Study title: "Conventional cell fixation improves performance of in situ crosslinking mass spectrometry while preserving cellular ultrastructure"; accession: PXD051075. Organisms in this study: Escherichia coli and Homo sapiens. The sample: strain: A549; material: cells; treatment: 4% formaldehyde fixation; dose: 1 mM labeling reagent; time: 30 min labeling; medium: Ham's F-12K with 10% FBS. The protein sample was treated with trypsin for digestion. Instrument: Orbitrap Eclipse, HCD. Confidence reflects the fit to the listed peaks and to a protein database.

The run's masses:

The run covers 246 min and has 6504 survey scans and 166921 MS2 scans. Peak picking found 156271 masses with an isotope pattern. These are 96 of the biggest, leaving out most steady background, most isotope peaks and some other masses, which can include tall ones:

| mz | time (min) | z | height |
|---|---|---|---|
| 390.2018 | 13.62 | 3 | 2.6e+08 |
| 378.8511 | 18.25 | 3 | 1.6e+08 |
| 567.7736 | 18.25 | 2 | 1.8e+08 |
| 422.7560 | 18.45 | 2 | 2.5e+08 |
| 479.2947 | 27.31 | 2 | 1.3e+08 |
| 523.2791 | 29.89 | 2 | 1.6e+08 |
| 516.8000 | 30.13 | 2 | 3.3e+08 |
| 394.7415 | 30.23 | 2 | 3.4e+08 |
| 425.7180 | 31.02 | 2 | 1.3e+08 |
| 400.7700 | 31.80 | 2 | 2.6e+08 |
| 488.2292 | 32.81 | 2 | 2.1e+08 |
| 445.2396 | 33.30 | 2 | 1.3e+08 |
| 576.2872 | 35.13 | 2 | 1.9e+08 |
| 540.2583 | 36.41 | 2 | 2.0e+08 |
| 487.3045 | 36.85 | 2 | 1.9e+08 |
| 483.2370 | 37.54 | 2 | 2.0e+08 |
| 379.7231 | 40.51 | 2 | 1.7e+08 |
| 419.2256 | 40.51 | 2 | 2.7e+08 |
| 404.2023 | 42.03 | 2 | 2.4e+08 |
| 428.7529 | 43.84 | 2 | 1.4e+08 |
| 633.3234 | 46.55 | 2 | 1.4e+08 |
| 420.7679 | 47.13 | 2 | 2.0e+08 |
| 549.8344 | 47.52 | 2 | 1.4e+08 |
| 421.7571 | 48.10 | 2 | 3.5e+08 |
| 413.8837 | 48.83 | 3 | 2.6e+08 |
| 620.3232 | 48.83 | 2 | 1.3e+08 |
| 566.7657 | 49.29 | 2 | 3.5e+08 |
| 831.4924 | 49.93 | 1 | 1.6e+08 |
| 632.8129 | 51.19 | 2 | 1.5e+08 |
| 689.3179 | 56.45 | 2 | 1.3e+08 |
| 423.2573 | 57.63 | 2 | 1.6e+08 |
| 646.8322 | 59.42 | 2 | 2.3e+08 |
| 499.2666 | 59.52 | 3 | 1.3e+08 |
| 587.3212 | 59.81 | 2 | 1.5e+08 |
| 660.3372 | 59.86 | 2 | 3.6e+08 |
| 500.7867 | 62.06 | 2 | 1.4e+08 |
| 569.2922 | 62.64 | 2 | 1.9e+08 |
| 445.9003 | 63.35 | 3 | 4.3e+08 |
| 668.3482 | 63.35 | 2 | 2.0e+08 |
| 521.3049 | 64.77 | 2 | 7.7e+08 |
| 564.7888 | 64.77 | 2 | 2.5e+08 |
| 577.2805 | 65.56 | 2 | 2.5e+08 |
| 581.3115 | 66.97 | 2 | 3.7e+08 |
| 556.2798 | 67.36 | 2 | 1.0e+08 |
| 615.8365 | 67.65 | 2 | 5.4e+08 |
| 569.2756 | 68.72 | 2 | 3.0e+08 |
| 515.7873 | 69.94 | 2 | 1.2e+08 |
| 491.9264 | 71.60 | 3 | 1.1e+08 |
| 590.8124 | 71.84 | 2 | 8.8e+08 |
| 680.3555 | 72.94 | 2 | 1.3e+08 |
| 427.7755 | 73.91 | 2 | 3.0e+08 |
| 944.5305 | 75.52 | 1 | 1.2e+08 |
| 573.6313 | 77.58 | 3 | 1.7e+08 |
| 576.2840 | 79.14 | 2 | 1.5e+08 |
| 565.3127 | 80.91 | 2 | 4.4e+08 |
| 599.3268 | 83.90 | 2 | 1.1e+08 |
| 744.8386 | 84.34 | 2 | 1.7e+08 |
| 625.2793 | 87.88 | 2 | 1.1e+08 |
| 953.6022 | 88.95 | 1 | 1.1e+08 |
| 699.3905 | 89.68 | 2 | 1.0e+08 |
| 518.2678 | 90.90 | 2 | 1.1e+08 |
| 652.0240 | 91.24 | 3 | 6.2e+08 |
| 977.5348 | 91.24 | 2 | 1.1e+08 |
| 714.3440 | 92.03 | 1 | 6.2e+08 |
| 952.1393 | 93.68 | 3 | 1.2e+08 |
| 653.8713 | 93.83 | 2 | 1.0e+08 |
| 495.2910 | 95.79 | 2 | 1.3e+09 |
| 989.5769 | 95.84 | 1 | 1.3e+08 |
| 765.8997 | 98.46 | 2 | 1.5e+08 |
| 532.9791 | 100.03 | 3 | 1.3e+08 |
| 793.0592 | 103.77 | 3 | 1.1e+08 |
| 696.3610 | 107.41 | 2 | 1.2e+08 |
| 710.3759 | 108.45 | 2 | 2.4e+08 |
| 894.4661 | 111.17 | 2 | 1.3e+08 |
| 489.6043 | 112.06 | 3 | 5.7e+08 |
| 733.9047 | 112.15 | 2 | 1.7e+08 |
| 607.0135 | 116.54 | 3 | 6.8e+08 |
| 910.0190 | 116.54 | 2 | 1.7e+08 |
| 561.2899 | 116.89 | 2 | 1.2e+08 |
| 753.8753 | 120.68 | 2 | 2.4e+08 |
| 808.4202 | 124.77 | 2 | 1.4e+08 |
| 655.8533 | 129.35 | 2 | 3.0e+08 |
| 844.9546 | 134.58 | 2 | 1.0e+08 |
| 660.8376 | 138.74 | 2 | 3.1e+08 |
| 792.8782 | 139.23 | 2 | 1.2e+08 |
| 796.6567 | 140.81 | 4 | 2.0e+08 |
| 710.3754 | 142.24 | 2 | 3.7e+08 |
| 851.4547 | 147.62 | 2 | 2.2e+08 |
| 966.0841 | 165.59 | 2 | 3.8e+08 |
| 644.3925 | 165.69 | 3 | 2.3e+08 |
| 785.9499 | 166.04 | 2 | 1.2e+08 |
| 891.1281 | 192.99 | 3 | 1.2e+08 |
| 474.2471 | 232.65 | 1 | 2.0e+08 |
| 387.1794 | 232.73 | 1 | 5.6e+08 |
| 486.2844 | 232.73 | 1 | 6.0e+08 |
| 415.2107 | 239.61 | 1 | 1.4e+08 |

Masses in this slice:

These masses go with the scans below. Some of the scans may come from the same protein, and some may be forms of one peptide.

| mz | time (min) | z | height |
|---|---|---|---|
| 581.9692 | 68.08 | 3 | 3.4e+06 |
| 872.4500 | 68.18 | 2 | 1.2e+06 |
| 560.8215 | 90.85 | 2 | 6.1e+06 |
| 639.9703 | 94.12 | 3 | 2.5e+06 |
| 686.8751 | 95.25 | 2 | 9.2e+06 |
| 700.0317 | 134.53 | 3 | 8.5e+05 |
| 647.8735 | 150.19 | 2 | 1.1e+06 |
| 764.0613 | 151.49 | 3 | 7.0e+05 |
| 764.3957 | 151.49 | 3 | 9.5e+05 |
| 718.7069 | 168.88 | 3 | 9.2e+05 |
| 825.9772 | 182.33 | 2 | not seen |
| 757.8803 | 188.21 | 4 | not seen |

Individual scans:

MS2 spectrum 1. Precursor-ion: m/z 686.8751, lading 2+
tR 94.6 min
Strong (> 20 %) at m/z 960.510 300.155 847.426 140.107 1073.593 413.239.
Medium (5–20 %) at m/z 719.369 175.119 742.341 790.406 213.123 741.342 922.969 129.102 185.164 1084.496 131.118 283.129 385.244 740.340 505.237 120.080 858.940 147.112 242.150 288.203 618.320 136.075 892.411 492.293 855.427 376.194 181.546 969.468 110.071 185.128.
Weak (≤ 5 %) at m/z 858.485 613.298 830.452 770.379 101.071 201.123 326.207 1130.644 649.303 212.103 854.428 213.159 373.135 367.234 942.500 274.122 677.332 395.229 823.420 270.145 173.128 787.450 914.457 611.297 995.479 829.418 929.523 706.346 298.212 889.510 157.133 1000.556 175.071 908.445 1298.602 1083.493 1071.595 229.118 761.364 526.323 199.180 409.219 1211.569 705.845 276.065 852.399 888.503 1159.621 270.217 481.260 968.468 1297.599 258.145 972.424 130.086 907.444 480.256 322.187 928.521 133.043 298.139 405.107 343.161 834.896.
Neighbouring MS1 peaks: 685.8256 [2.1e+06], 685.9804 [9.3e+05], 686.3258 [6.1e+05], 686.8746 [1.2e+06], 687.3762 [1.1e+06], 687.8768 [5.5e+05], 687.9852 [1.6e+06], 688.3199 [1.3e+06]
What it could be:
1. DK(prop)ILGATIENSR (0.90)
Ion assignments: y1 at 175.119 | y3 at 376.194 | y4 at 505.237 | y5 at 618.320 | y6 at 719.369 | y7 at 790.406 | y8 at 847.426 | y9 at 960.510 | y10 at 1073.593 | b2 at 300.155 | b3 at 413.239 | b4 at 526.323 | y8-H2O at 829.418 | y9-H2O at 942.500 | b2-NH3 at 283.129 | b3-H2O at 395.229 | a3 at 385.244 | internal LGA at 242.150 | internal K(prop)I-CO at 270.217 | internal K(prop)I at 298.212

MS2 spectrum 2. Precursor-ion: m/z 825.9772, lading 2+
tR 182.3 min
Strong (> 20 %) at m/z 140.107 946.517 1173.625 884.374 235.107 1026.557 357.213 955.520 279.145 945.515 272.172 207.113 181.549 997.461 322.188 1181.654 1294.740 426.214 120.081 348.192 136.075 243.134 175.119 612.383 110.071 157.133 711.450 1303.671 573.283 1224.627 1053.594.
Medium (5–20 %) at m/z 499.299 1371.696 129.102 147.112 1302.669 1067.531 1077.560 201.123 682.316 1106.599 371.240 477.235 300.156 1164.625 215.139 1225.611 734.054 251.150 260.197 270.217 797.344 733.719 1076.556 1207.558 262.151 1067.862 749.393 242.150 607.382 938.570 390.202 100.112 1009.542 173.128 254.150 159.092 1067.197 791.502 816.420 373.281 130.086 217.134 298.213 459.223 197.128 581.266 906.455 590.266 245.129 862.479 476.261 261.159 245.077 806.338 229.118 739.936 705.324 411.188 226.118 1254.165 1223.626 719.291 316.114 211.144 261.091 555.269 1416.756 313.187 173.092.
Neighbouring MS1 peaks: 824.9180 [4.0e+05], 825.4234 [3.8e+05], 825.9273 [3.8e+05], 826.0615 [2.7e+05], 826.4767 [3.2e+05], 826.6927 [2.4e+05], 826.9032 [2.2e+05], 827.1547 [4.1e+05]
What it could be:
1. TAK(prop)LQDFK(prop)SFLLK (0.90)
Ion assignments: y1 at 147.112 | y2 at 260.197 | y3 at 373.281 | y5 at 607.382 | y6 at 791.502 | y7 at 938.570 | y8 at 1053.594 | y9 at 1181.654 | y10 at 1294.740 | y11++ at 739.936 | b2 at 173.092 | b3 at 357.213 | y1-H2O at 129.102 | y1-NH3 at 130.086 | y9-NH3 at 1164.625 | b6-H2O++ at 348.192 | b8-H2O at 1026.557 | Imm-F at 120.081

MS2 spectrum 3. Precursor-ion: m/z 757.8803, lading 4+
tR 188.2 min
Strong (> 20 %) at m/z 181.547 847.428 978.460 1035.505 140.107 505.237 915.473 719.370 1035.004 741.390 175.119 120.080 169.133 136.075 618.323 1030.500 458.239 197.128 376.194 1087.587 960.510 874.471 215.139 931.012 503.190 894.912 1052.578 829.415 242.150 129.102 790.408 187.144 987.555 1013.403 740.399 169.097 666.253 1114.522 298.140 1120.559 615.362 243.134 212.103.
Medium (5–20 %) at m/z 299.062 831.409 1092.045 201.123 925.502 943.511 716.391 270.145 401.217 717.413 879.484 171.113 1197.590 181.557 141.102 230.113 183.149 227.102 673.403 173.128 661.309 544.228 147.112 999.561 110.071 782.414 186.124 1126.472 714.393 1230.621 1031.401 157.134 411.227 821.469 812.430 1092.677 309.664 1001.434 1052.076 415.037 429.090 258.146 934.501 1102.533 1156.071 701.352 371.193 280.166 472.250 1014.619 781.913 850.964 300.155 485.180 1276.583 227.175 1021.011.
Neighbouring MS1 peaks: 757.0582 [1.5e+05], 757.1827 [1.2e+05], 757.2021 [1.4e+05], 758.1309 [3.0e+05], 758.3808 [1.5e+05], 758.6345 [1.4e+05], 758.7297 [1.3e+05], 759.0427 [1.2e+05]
Against scan 1, this peptide measures about 1655.76 Da heavier. Shared peaks include that scan's y1, y3, y4, y5, y6, y7, y8 and y9.
What it could be:
1. DYSHYYTTIQDLRDK(prop)ILGATIENSR (0.80)
Ion assignments: y1 at 175.119 | y3 at 376.194 | y4 at 505.237 | y5 at 618.323 | y5++ at 309.664 | y6 at 719.370 | y7 at 790.408 | y8 at 847.428 | y9 at 960.510 | y14++ at 821.469 | y17++ at 999.561 | b4 at 503.190 | b5 at 666.253 | b15++ at 978.460 | b16++ at 1035.004 | y6-H2O at 701.352 | y8-H2O at 829.415 | y9-NH3++ at 472.250 | y16-NH3++ at 934.501 | b4-H2O at 485.180 | b8-H2O at 1013.403 | b20-NH3++ at 1197.590 | internal GAT-H2O at 212.103 | internal GAT at 230.113 | internal LGA at 242.150 | Imm-H at 110.071 | Imm-Y at 136.075 | b16++ 13C at 1035.505

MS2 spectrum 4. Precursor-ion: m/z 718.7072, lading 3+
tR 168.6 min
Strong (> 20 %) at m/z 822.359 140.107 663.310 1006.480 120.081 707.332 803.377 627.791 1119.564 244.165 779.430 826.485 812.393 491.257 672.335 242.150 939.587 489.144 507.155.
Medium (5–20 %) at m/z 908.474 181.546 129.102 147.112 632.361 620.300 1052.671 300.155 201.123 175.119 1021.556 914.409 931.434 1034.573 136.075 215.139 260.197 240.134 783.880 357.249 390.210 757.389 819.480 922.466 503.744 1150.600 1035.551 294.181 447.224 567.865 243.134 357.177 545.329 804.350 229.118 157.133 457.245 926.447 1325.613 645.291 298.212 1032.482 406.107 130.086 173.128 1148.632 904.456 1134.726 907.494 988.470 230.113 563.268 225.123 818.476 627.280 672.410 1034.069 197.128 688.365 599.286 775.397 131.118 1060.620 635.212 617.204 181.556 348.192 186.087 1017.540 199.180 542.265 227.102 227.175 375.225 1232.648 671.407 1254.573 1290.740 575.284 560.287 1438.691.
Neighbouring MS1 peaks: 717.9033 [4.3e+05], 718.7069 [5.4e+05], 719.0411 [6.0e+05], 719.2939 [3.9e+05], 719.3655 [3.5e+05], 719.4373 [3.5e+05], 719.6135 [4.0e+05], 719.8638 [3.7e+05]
What it could be:
1. LQDFK(prop)SFLLK(prop)DSETSQR (0.90)
Ion assignments: y1 at 175.119 | y3 at 390.210 | y4 at 491.257 | y5 at 620.300 | y6 at 707.332 | y7 at 822.359 | y8 at 1006.480 | y8++ at 503.744 | y9 at 1119.564 | y9++ at 560.287 | y10 at 1232.648 | b2 at 242.150 | b3 at 357.177 | b5 at 688.365 | b6 at 775.397 | b7 at 922.466 | b8 at 1035.551 | b9 at 1148.632 | y7-H2O at 804.350 | y8-H2O at 988.470 | b2-NH3 at 225.123 | b6-H2O at 757.389 | b7-H2O at 904.456 | b8-H2O at 1017.540 | internal SFL at 348.192 | internal DFK(prop) at 447.224 | internal QDFK(prop) at 575.284 | Imm-F at 120.081

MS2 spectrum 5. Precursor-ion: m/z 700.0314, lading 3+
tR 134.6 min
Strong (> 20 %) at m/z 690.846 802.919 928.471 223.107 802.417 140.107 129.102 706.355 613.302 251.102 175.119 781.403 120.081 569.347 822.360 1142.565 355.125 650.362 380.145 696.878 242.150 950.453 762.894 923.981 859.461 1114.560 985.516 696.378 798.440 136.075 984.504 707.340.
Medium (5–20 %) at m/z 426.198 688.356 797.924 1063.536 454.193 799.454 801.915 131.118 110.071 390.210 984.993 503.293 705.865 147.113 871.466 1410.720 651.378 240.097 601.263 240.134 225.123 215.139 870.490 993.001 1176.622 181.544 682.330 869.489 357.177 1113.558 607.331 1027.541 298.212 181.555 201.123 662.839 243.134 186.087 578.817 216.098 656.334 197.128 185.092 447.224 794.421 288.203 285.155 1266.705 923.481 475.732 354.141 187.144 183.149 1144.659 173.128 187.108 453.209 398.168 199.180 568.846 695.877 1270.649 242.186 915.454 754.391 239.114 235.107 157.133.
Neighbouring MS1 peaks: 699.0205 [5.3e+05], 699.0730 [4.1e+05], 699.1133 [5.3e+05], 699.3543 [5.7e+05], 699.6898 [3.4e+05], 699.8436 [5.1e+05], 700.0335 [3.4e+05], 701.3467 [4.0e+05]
Against scan 4, this peptide measures about 56.03 Da lighter. Shared peaks include scan 4's b2, b3, y1, y3 and y7. Shifted by that mass, divided by the ion's charge: scan 4's y8 to 950.453, y8++ to 475.732, y9 to 1063.536, y10 to 1176.622.
What it could be:
1. LQDFK(prop)SFLLKDSETSQR (0.90)
Ion assignments: y1 at 175.119 | y3 at 390.210 | y7 at 822.360 | y8 at 950.453 | y8++ at 475.732 | y9 at 1063.536 | y10 at 1176.622 | y12 at 1410.720 | y12++ at 705.865 | y13++ at 797.924 | y14++ at 871.466 | y16++ at 993.001 | b2 at 242.150 | b3 at 357.177 | b11++ at 696.378 | b2-NH3 at 225.123 | Imm-F at 120.081 | b11++ 13C at 696.878

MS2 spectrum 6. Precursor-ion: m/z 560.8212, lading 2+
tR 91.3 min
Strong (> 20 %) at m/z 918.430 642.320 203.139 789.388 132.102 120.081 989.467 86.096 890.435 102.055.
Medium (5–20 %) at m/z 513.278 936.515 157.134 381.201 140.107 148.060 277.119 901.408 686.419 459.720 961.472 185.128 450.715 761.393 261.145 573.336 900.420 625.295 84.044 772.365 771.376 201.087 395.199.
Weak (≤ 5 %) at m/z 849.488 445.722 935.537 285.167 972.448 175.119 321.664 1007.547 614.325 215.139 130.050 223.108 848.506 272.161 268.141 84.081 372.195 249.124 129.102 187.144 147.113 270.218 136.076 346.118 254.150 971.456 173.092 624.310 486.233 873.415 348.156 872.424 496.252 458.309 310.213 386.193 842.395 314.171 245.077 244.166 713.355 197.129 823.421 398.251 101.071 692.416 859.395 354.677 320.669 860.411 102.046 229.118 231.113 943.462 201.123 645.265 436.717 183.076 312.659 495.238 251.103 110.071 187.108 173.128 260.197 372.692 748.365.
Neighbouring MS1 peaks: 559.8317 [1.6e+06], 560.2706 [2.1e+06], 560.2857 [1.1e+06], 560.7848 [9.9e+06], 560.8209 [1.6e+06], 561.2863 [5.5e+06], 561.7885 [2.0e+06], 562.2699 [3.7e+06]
What it could be:
1. LASYLDK(prop)VR (0.40)
Ion assignments: y1 at 175.119 | y3 at 458.309 | y4 at 573.336 | y5 at 686.419 | y6 at 849.488 | y7 at 936.515 | y8 at 1007.547 | b2 at 185.128 | b3 at 272.161 | b3-H2O at 254.150 | a2 at 157.134 | a3 at 244.166 | Imm-L/I at 86.096 | Imm-Y at 136.076

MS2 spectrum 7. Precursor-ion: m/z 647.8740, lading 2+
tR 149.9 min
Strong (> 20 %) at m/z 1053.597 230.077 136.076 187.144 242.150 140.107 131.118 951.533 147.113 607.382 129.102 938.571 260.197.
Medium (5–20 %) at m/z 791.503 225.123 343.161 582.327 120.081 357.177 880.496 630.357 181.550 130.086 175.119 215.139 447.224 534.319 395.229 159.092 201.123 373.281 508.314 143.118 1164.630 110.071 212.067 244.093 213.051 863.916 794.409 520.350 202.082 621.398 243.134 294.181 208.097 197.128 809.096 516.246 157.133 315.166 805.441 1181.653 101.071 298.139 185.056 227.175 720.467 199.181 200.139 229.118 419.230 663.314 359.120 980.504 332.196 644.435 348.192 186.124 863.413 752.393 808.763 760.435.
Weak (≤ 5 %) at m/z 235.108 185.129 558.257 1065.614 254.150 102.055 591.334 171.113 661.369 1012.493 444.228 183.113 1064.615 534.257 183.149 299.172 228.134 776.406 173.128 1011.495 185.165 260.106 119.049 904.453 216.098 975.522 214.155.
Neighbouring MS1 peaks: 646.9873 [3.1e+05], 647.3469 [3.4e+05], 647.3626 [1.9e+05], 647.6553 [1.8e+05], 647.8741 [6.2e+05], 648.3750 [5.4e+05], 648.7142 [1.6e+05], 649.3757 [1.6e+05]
Against scan 2, this peptide measures about 356.21 Da lighter. The peaks in common include that scan's y1, y2, y3, y5, y6, y7, y8 and y9.
What it could be:
1. LQDFK(prop)SFLLK (0.90)
Ion assignments: y1 at 147.113 | y2 at 260.197 | y3 at 373.281 | y4 at 520.350 | y5 at 607.382 | y6 at 791.503 | y7 at 938.571 | y8 at 1053.597 | y9 at 1181.653 | y9++ at 591.334 | b2 at 242.150 | b3 at 357.177 | y1-H2O at 129.102 | y1-NH3 at 130.086 | y9-NH3 at 1164.630 | y9-H2O++ at 582.327 | b2-NH3 at 225.123 | b7-H2O at 904.453 | a2 at 214.155 | internal SFL at 348.192 | internal FK(prop)S at 419.230 | internal DFK(prop) at 447.224 | internal DFK(prop)S at 534.257 | Imm-Q at 101.071 | Imm-F at 120.081

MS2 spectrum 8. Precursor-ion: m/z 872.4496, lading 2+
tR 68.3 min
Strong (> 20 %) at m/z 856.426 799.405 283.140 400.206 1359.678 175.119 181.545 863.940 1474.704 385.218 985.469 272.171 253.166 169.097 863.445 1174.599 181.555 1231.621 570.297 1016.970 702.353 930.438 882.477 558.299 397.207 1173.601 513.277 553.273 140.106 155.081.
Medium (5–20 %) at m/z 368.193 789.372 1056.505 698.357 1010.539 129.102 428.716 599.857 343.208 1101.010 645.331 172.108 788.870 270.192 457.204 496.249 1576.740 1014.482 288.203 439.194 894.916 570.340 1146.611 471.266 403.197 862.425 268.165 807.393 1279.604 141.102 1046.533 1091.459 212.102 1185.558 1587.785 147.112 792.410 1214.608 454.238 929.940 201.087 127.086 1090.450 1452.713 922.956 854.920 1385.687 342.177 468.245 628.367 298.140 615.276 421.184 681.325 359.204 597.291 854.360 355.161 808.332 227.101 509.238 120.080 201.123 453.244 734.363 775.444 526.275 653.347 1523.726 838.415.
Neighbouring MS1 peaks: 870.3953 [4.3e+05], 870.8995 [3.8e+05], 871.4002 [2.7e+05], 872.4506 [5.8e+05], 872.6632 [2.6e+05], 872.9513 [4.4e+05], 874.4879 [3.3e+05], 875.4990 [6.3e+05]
What it could be:
1. IRDWYQK(prop)QGPGPSR (0.90)
Ion assignments: y1 at 175.119 | y3 at 359.204 | y5 at 513.277 | y6 at 570.297 | y7 at 698.357 | y8 at 882.477 | y9 at 1010.539 | y10 at 1173.601 | y11 at 1359.678 | y12 at 1474.704 | b2 at 270.192 | b3 at 385.218 | b5 at 734.363 | b6 at 862.425 | b7 at 1046.533 | b8 at 1174.599 | b9 at 1231.621 | b11 at 1385.687 | y3-NH3 at 342.177 | y5-NH3 at 496.249 | y6-NH3 at 553.273 | y7-NH3 at 681.325 | y13-NH3++ at 807.393 | b2-NH3 at 253.166 | b3-NH3 at 368.193 | a8 at 1146.611 | precursor-H2O++ at 863.445 | precursor-NH3++ at 863.940 | internal GPG at 212.102 | internal QGP at 283.140

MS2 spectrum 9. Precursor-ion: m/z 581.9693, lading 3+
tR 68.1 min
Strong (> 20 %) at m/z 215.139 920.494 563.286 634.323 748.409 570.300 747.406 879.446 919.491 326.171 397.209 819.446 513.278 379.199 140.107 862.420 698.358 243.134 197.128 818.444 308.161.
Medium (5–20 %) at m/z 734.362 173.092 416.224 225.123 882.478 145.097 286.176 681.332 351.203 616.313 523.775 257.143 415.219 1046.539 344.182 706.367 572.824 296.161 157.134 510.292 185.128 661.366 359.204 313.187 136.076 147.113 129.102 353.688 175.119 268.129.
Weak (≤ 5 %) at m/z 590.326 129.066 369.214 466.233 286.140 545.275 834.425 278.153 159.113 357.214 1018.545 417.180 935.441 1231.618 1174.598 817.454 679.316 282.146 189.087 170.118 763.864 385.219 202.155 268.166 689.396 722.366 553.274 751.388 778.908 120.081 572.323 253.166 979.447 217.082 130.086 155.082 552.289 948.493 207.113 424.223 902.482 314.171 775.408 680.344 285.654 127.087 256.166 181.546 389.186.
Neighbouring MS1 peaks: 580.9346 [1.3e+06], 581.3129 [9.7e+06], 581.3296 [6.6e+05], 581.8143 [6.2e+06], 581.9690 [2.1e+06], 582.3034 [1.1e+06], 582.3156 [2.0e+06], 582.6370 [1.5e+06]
The same neutral mass as scan 8, in a different charge state and at about the same time. Recurring here: that scan's b8, b9, y1, y3, y5, y6, y7 and y8.
What it could be:
1. IRDWYQK(prop)QGPGPSR (0.90)
Ion assignments: y1 at 175.119 | y3 at 359.204 | y4 at 416.224 | y5 at 513.278 | y5++ at 257.143 | y6 at 570.300 | y6++ at 285.654 | y7 at 698.358 | y8 at 882.478 | y11++ at 680.344 | b3 at 385.219 | b5 at 734.362 | b6 at 862.420 | b7 at 1046.539 | b7++ at 523.775 | b8 at 1174.598 | b9 at 1231.618 | b9++ at 616.313 | y6-H2O at 552.289 | y6-NH3 at 553.274 | y7-NH3 at 681.332 | b2-NH3 at 253.166 | b2-NH3++ at 127.087 | a5 at 706.367 | a6 at 834.425 | a7 at 1018.545 | Imm-Y at 136.076

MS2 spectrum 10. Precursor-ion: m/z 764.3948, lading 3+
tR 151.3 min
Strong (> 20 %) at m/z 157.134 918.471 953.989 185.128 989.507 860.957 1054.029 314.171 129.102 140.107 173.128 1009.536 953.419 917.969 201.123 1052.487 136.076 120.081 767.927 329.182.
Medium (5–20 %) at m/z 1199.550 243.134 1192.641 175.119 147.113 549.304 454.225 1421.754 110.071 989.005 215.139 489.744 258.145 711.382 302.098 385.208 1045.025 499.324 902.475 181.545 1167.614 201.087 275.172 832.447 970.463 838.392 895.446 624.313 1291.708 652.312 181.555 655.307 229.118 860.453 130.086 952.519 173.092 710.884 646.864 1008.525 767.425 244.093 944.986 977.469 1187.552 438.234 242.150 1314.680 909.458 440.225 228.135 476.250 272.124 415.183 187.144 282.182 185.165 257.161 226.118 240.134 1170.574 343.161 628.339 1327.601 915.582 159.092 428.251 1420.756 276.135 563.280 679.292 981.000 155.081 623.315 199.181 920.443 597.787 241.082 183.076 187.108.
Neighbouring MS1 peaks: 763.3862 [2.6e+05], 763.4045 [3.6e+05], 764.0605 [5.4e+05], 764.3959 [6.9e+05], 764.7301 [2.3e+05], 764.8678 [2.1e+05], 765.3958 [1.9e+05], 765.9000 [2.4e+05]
What it could be:
1. ALEAANGELEVK(cm)IRDWYQK (0.40)
Ion assignments: y1 at 147.113 | y2 at 275.172 | y3 at 438.234 | y4 at 624.313 | y6 at 895.446 | y7 at 1008.525 | y14++ at 918.471 | y15++ at 953.989 | y16++ at 989.507 | y17++ at 1054.029 | b2 at 185.128 | b3 at 314.171 | b4 at 385.208 | y1-H2O at 129.102 | y1-NH3 at 130.086 | y2-H2O at 257.161 | y2-NH3 at 258.145 | y14-H2O++ at 909.458 | y15-H2O++ at 944.986 | y16-NH3++ at 981.000 | y17-H2O++ at 1045.025 | a2 at 157.134 | internal EA-CO at 173.092 | internal EA-H2O at 183.076 | internal EA at 201.087 | internal EV-CO at 201.123 | internal LE-CO at 215.139 | internal EV at 229.118 | internal LE at 243.134 | internal EAA at 272.124 | Imm-Y at 136.076 | Imm-W at 159.092

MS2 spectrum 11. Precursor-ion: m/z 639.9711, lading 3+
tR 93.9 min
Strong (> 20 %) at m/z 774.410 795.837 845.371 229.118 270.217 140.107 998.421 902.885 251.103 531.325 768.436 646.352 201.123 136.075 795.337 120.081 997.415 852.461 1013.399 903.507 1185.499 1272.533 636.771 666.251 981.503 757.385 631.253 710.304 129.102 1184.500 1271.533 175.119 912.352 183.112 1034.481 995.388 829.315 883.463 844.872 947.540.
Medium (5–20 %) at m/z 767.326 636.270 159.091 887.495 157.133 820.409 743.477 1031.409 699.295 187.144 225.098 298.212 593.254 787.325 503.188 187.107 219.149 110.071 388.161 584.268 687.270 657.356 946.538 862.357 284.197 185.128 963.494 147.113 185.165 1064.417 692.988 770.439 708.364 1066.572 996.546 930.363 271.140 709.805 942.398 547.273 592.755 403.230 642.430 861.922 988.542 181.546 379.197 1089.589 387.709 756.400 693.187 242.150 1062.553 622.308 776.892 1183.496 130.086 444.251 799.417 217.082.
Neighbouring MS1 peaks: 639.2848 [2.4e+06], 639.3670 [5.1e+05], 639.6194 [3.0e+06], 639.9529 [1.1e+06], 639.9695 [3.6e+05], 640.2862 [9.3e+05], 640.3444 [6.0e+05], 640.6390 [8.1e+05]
What it could be:
1. DYSHYYTTIQDLRDK (0.99)
Ion assignments: y1 at 147.113 | y4 at 531.325 | y5 at 646.352 | y6 at 774.410 | y6++ at 387.709 | y7 at 887.495 | y7++ at 444.251 | y8 at 988.542 | y9 at 1089.589 | y11++ at 708.364 | y12++ at 776.892 | y13++ at 820.409 | y13+++ at 547.273 | b4 at 503.188 | b5 at 666.251 | b6 at 829.315 | b7 at 930.363 | b8 at 1031.409 | y1-H2O at 129.102 | y1-NH3 at 130.086 | y6-H2O at 756.400 | y6-NH3 at 757.385 | y6-NH3++ at 379.197 | b7-H2O at 912.352 | b8-H2O at 1013.399 | a2 at 251.103 | internal YSH at 388.161 | Imm-H at 110.071 | Imm-Y at 136.075

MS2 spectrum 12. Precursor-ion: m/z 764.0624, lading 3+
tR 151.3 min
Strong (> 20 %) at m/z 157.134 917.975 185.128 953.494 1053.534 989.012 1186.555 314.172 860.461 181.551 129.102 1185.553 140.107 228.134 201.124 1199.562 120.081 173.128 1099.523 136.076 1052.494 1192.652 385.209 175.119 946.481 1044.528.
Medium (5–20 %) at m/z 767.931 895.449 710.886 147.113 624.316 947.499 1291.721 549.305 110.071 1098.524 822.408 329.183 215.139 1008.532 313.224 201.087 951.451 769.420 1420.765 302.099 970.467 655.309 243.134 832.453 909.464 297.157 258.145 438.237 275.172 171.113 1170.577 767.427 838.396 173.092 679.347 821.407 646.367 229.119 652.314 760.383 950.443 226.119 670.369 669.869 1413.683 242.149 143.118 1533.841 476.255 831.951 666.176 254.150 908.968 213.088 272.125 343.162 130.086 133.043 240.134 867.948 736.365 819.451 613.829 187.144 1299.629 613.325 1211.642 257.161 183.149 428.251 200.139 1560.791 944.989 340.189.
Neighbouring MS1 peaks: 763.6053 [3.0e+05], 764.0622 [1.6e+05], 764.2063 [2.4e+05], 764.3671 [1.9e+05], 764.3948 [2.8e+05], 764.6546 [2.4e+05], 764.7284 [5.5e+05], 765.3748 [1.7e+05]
What it could be:
1. ALEAAN(deam)GELEVK(prop)IRDWYQK (0.90)
Ion assignments: y1 at 147.113 | y2 at 275.172 | y3 at 438.237 | y4 at 624.316 | y6 at 895.449 | y7 at 1008.532 | y8 at 1192.652 | y9 at 1291.721 | y9++ at 646.367 | y10 at 1420.765 | y10++ at 710.886 | y11 at 1533.841 | y11++ at 767.427 | y12++ at 831.951 | y13++ at 860.461 | y14++ at 917.975 | y15++ at 953.494 | y16++ at 989.012 | y17++ at 1053.534 | b2 at 185.128 | b3 at 314.172 | b4 at 385.209 | y1-H2O at 129.102 | y1-NH3 at 130.086 | y2-H2O at 257.161 | y2-NH3 at 258.145 | y14-H2O++ at 908.968 | y14-NH3++ at 909.464 | y17-H2O++ at 1044.528 | a2 at 157.134 | internal EA-CO at 173.092 | internal EA at 201.087 | internal EV-CO at 201.124 | internal LE-CO at 215.139 | internal EV at 229.119 | internal LE at 243.134 | internal EAA at 272.125 | internal N(deam)GE at 302.099 | Imm-Y at 136.076 | y11++ 13C at 767.931 | y12++ 13C at 832.453

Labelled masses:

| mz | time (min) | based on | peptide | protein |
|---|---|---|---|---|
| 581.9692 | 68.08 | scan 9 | IRDWYQK(prop)QGPGPSR | KRT19 (or a close relative) |
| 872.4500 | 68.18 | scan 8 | IRDWYQK(prop)QGPGPSR | KRT19 (or a close relative) |
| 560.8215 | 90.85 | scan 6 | LASYLDK(prop)VR (only a guess) | KRT19 (or a close relative), if the peptide is right |
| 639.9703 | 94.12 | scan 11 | DYSHYYTTIQDLRDK | KRT19 (or a close relative) |
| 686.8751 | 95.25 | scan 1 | DK(prop)ILGATIENSR | KRT19 (or a close relative) |
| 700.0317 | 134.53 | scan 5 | LQDFK(prop)SFLLKDSETSQR | SHMT2 |
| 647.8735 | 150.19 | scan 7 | LQDFK(prop)SFLLK | SHMT2 |
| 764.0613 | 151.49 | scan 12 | ALEAAN(deam)GELEVK(prop)IRDWYQK | KRT19 (or a close relative) |
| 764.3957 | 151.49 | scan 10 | ALEAANGELEVK(cm)IRDWYQK (only a guess) | KRT19 (or a close relative), if the peptide is right |
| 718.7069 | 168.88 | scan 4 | LQDFK(prop)SFLLK(prop)DSETSQR | SHMT2 |
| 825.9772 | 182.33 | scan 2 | TAK(prop)LQDFK(prop)SFLLK | SHMT2 |
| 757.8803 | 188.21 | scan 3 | DYSHYYTTIQDLRDK(prop)ILGATIENSR (uncertain) | KRT19 (or a close relative), if the peptide is right |

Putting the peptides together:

- Scans 1, 8, 9, 11 and 12: 4 peptides of Keratin, type I cytoskeletal 19 (KRT19, P08727). These scans cover residues 100-150 of its 400 residues. Scans 3, 6 and 10 may belong here too.
- Scans 2, 4, 5 and 7: 3 peptides of Serine hydroxymethyltransferase, mitochondrial (SHMT2, P34897). These scans cover residues 462-481 of its 504 residues.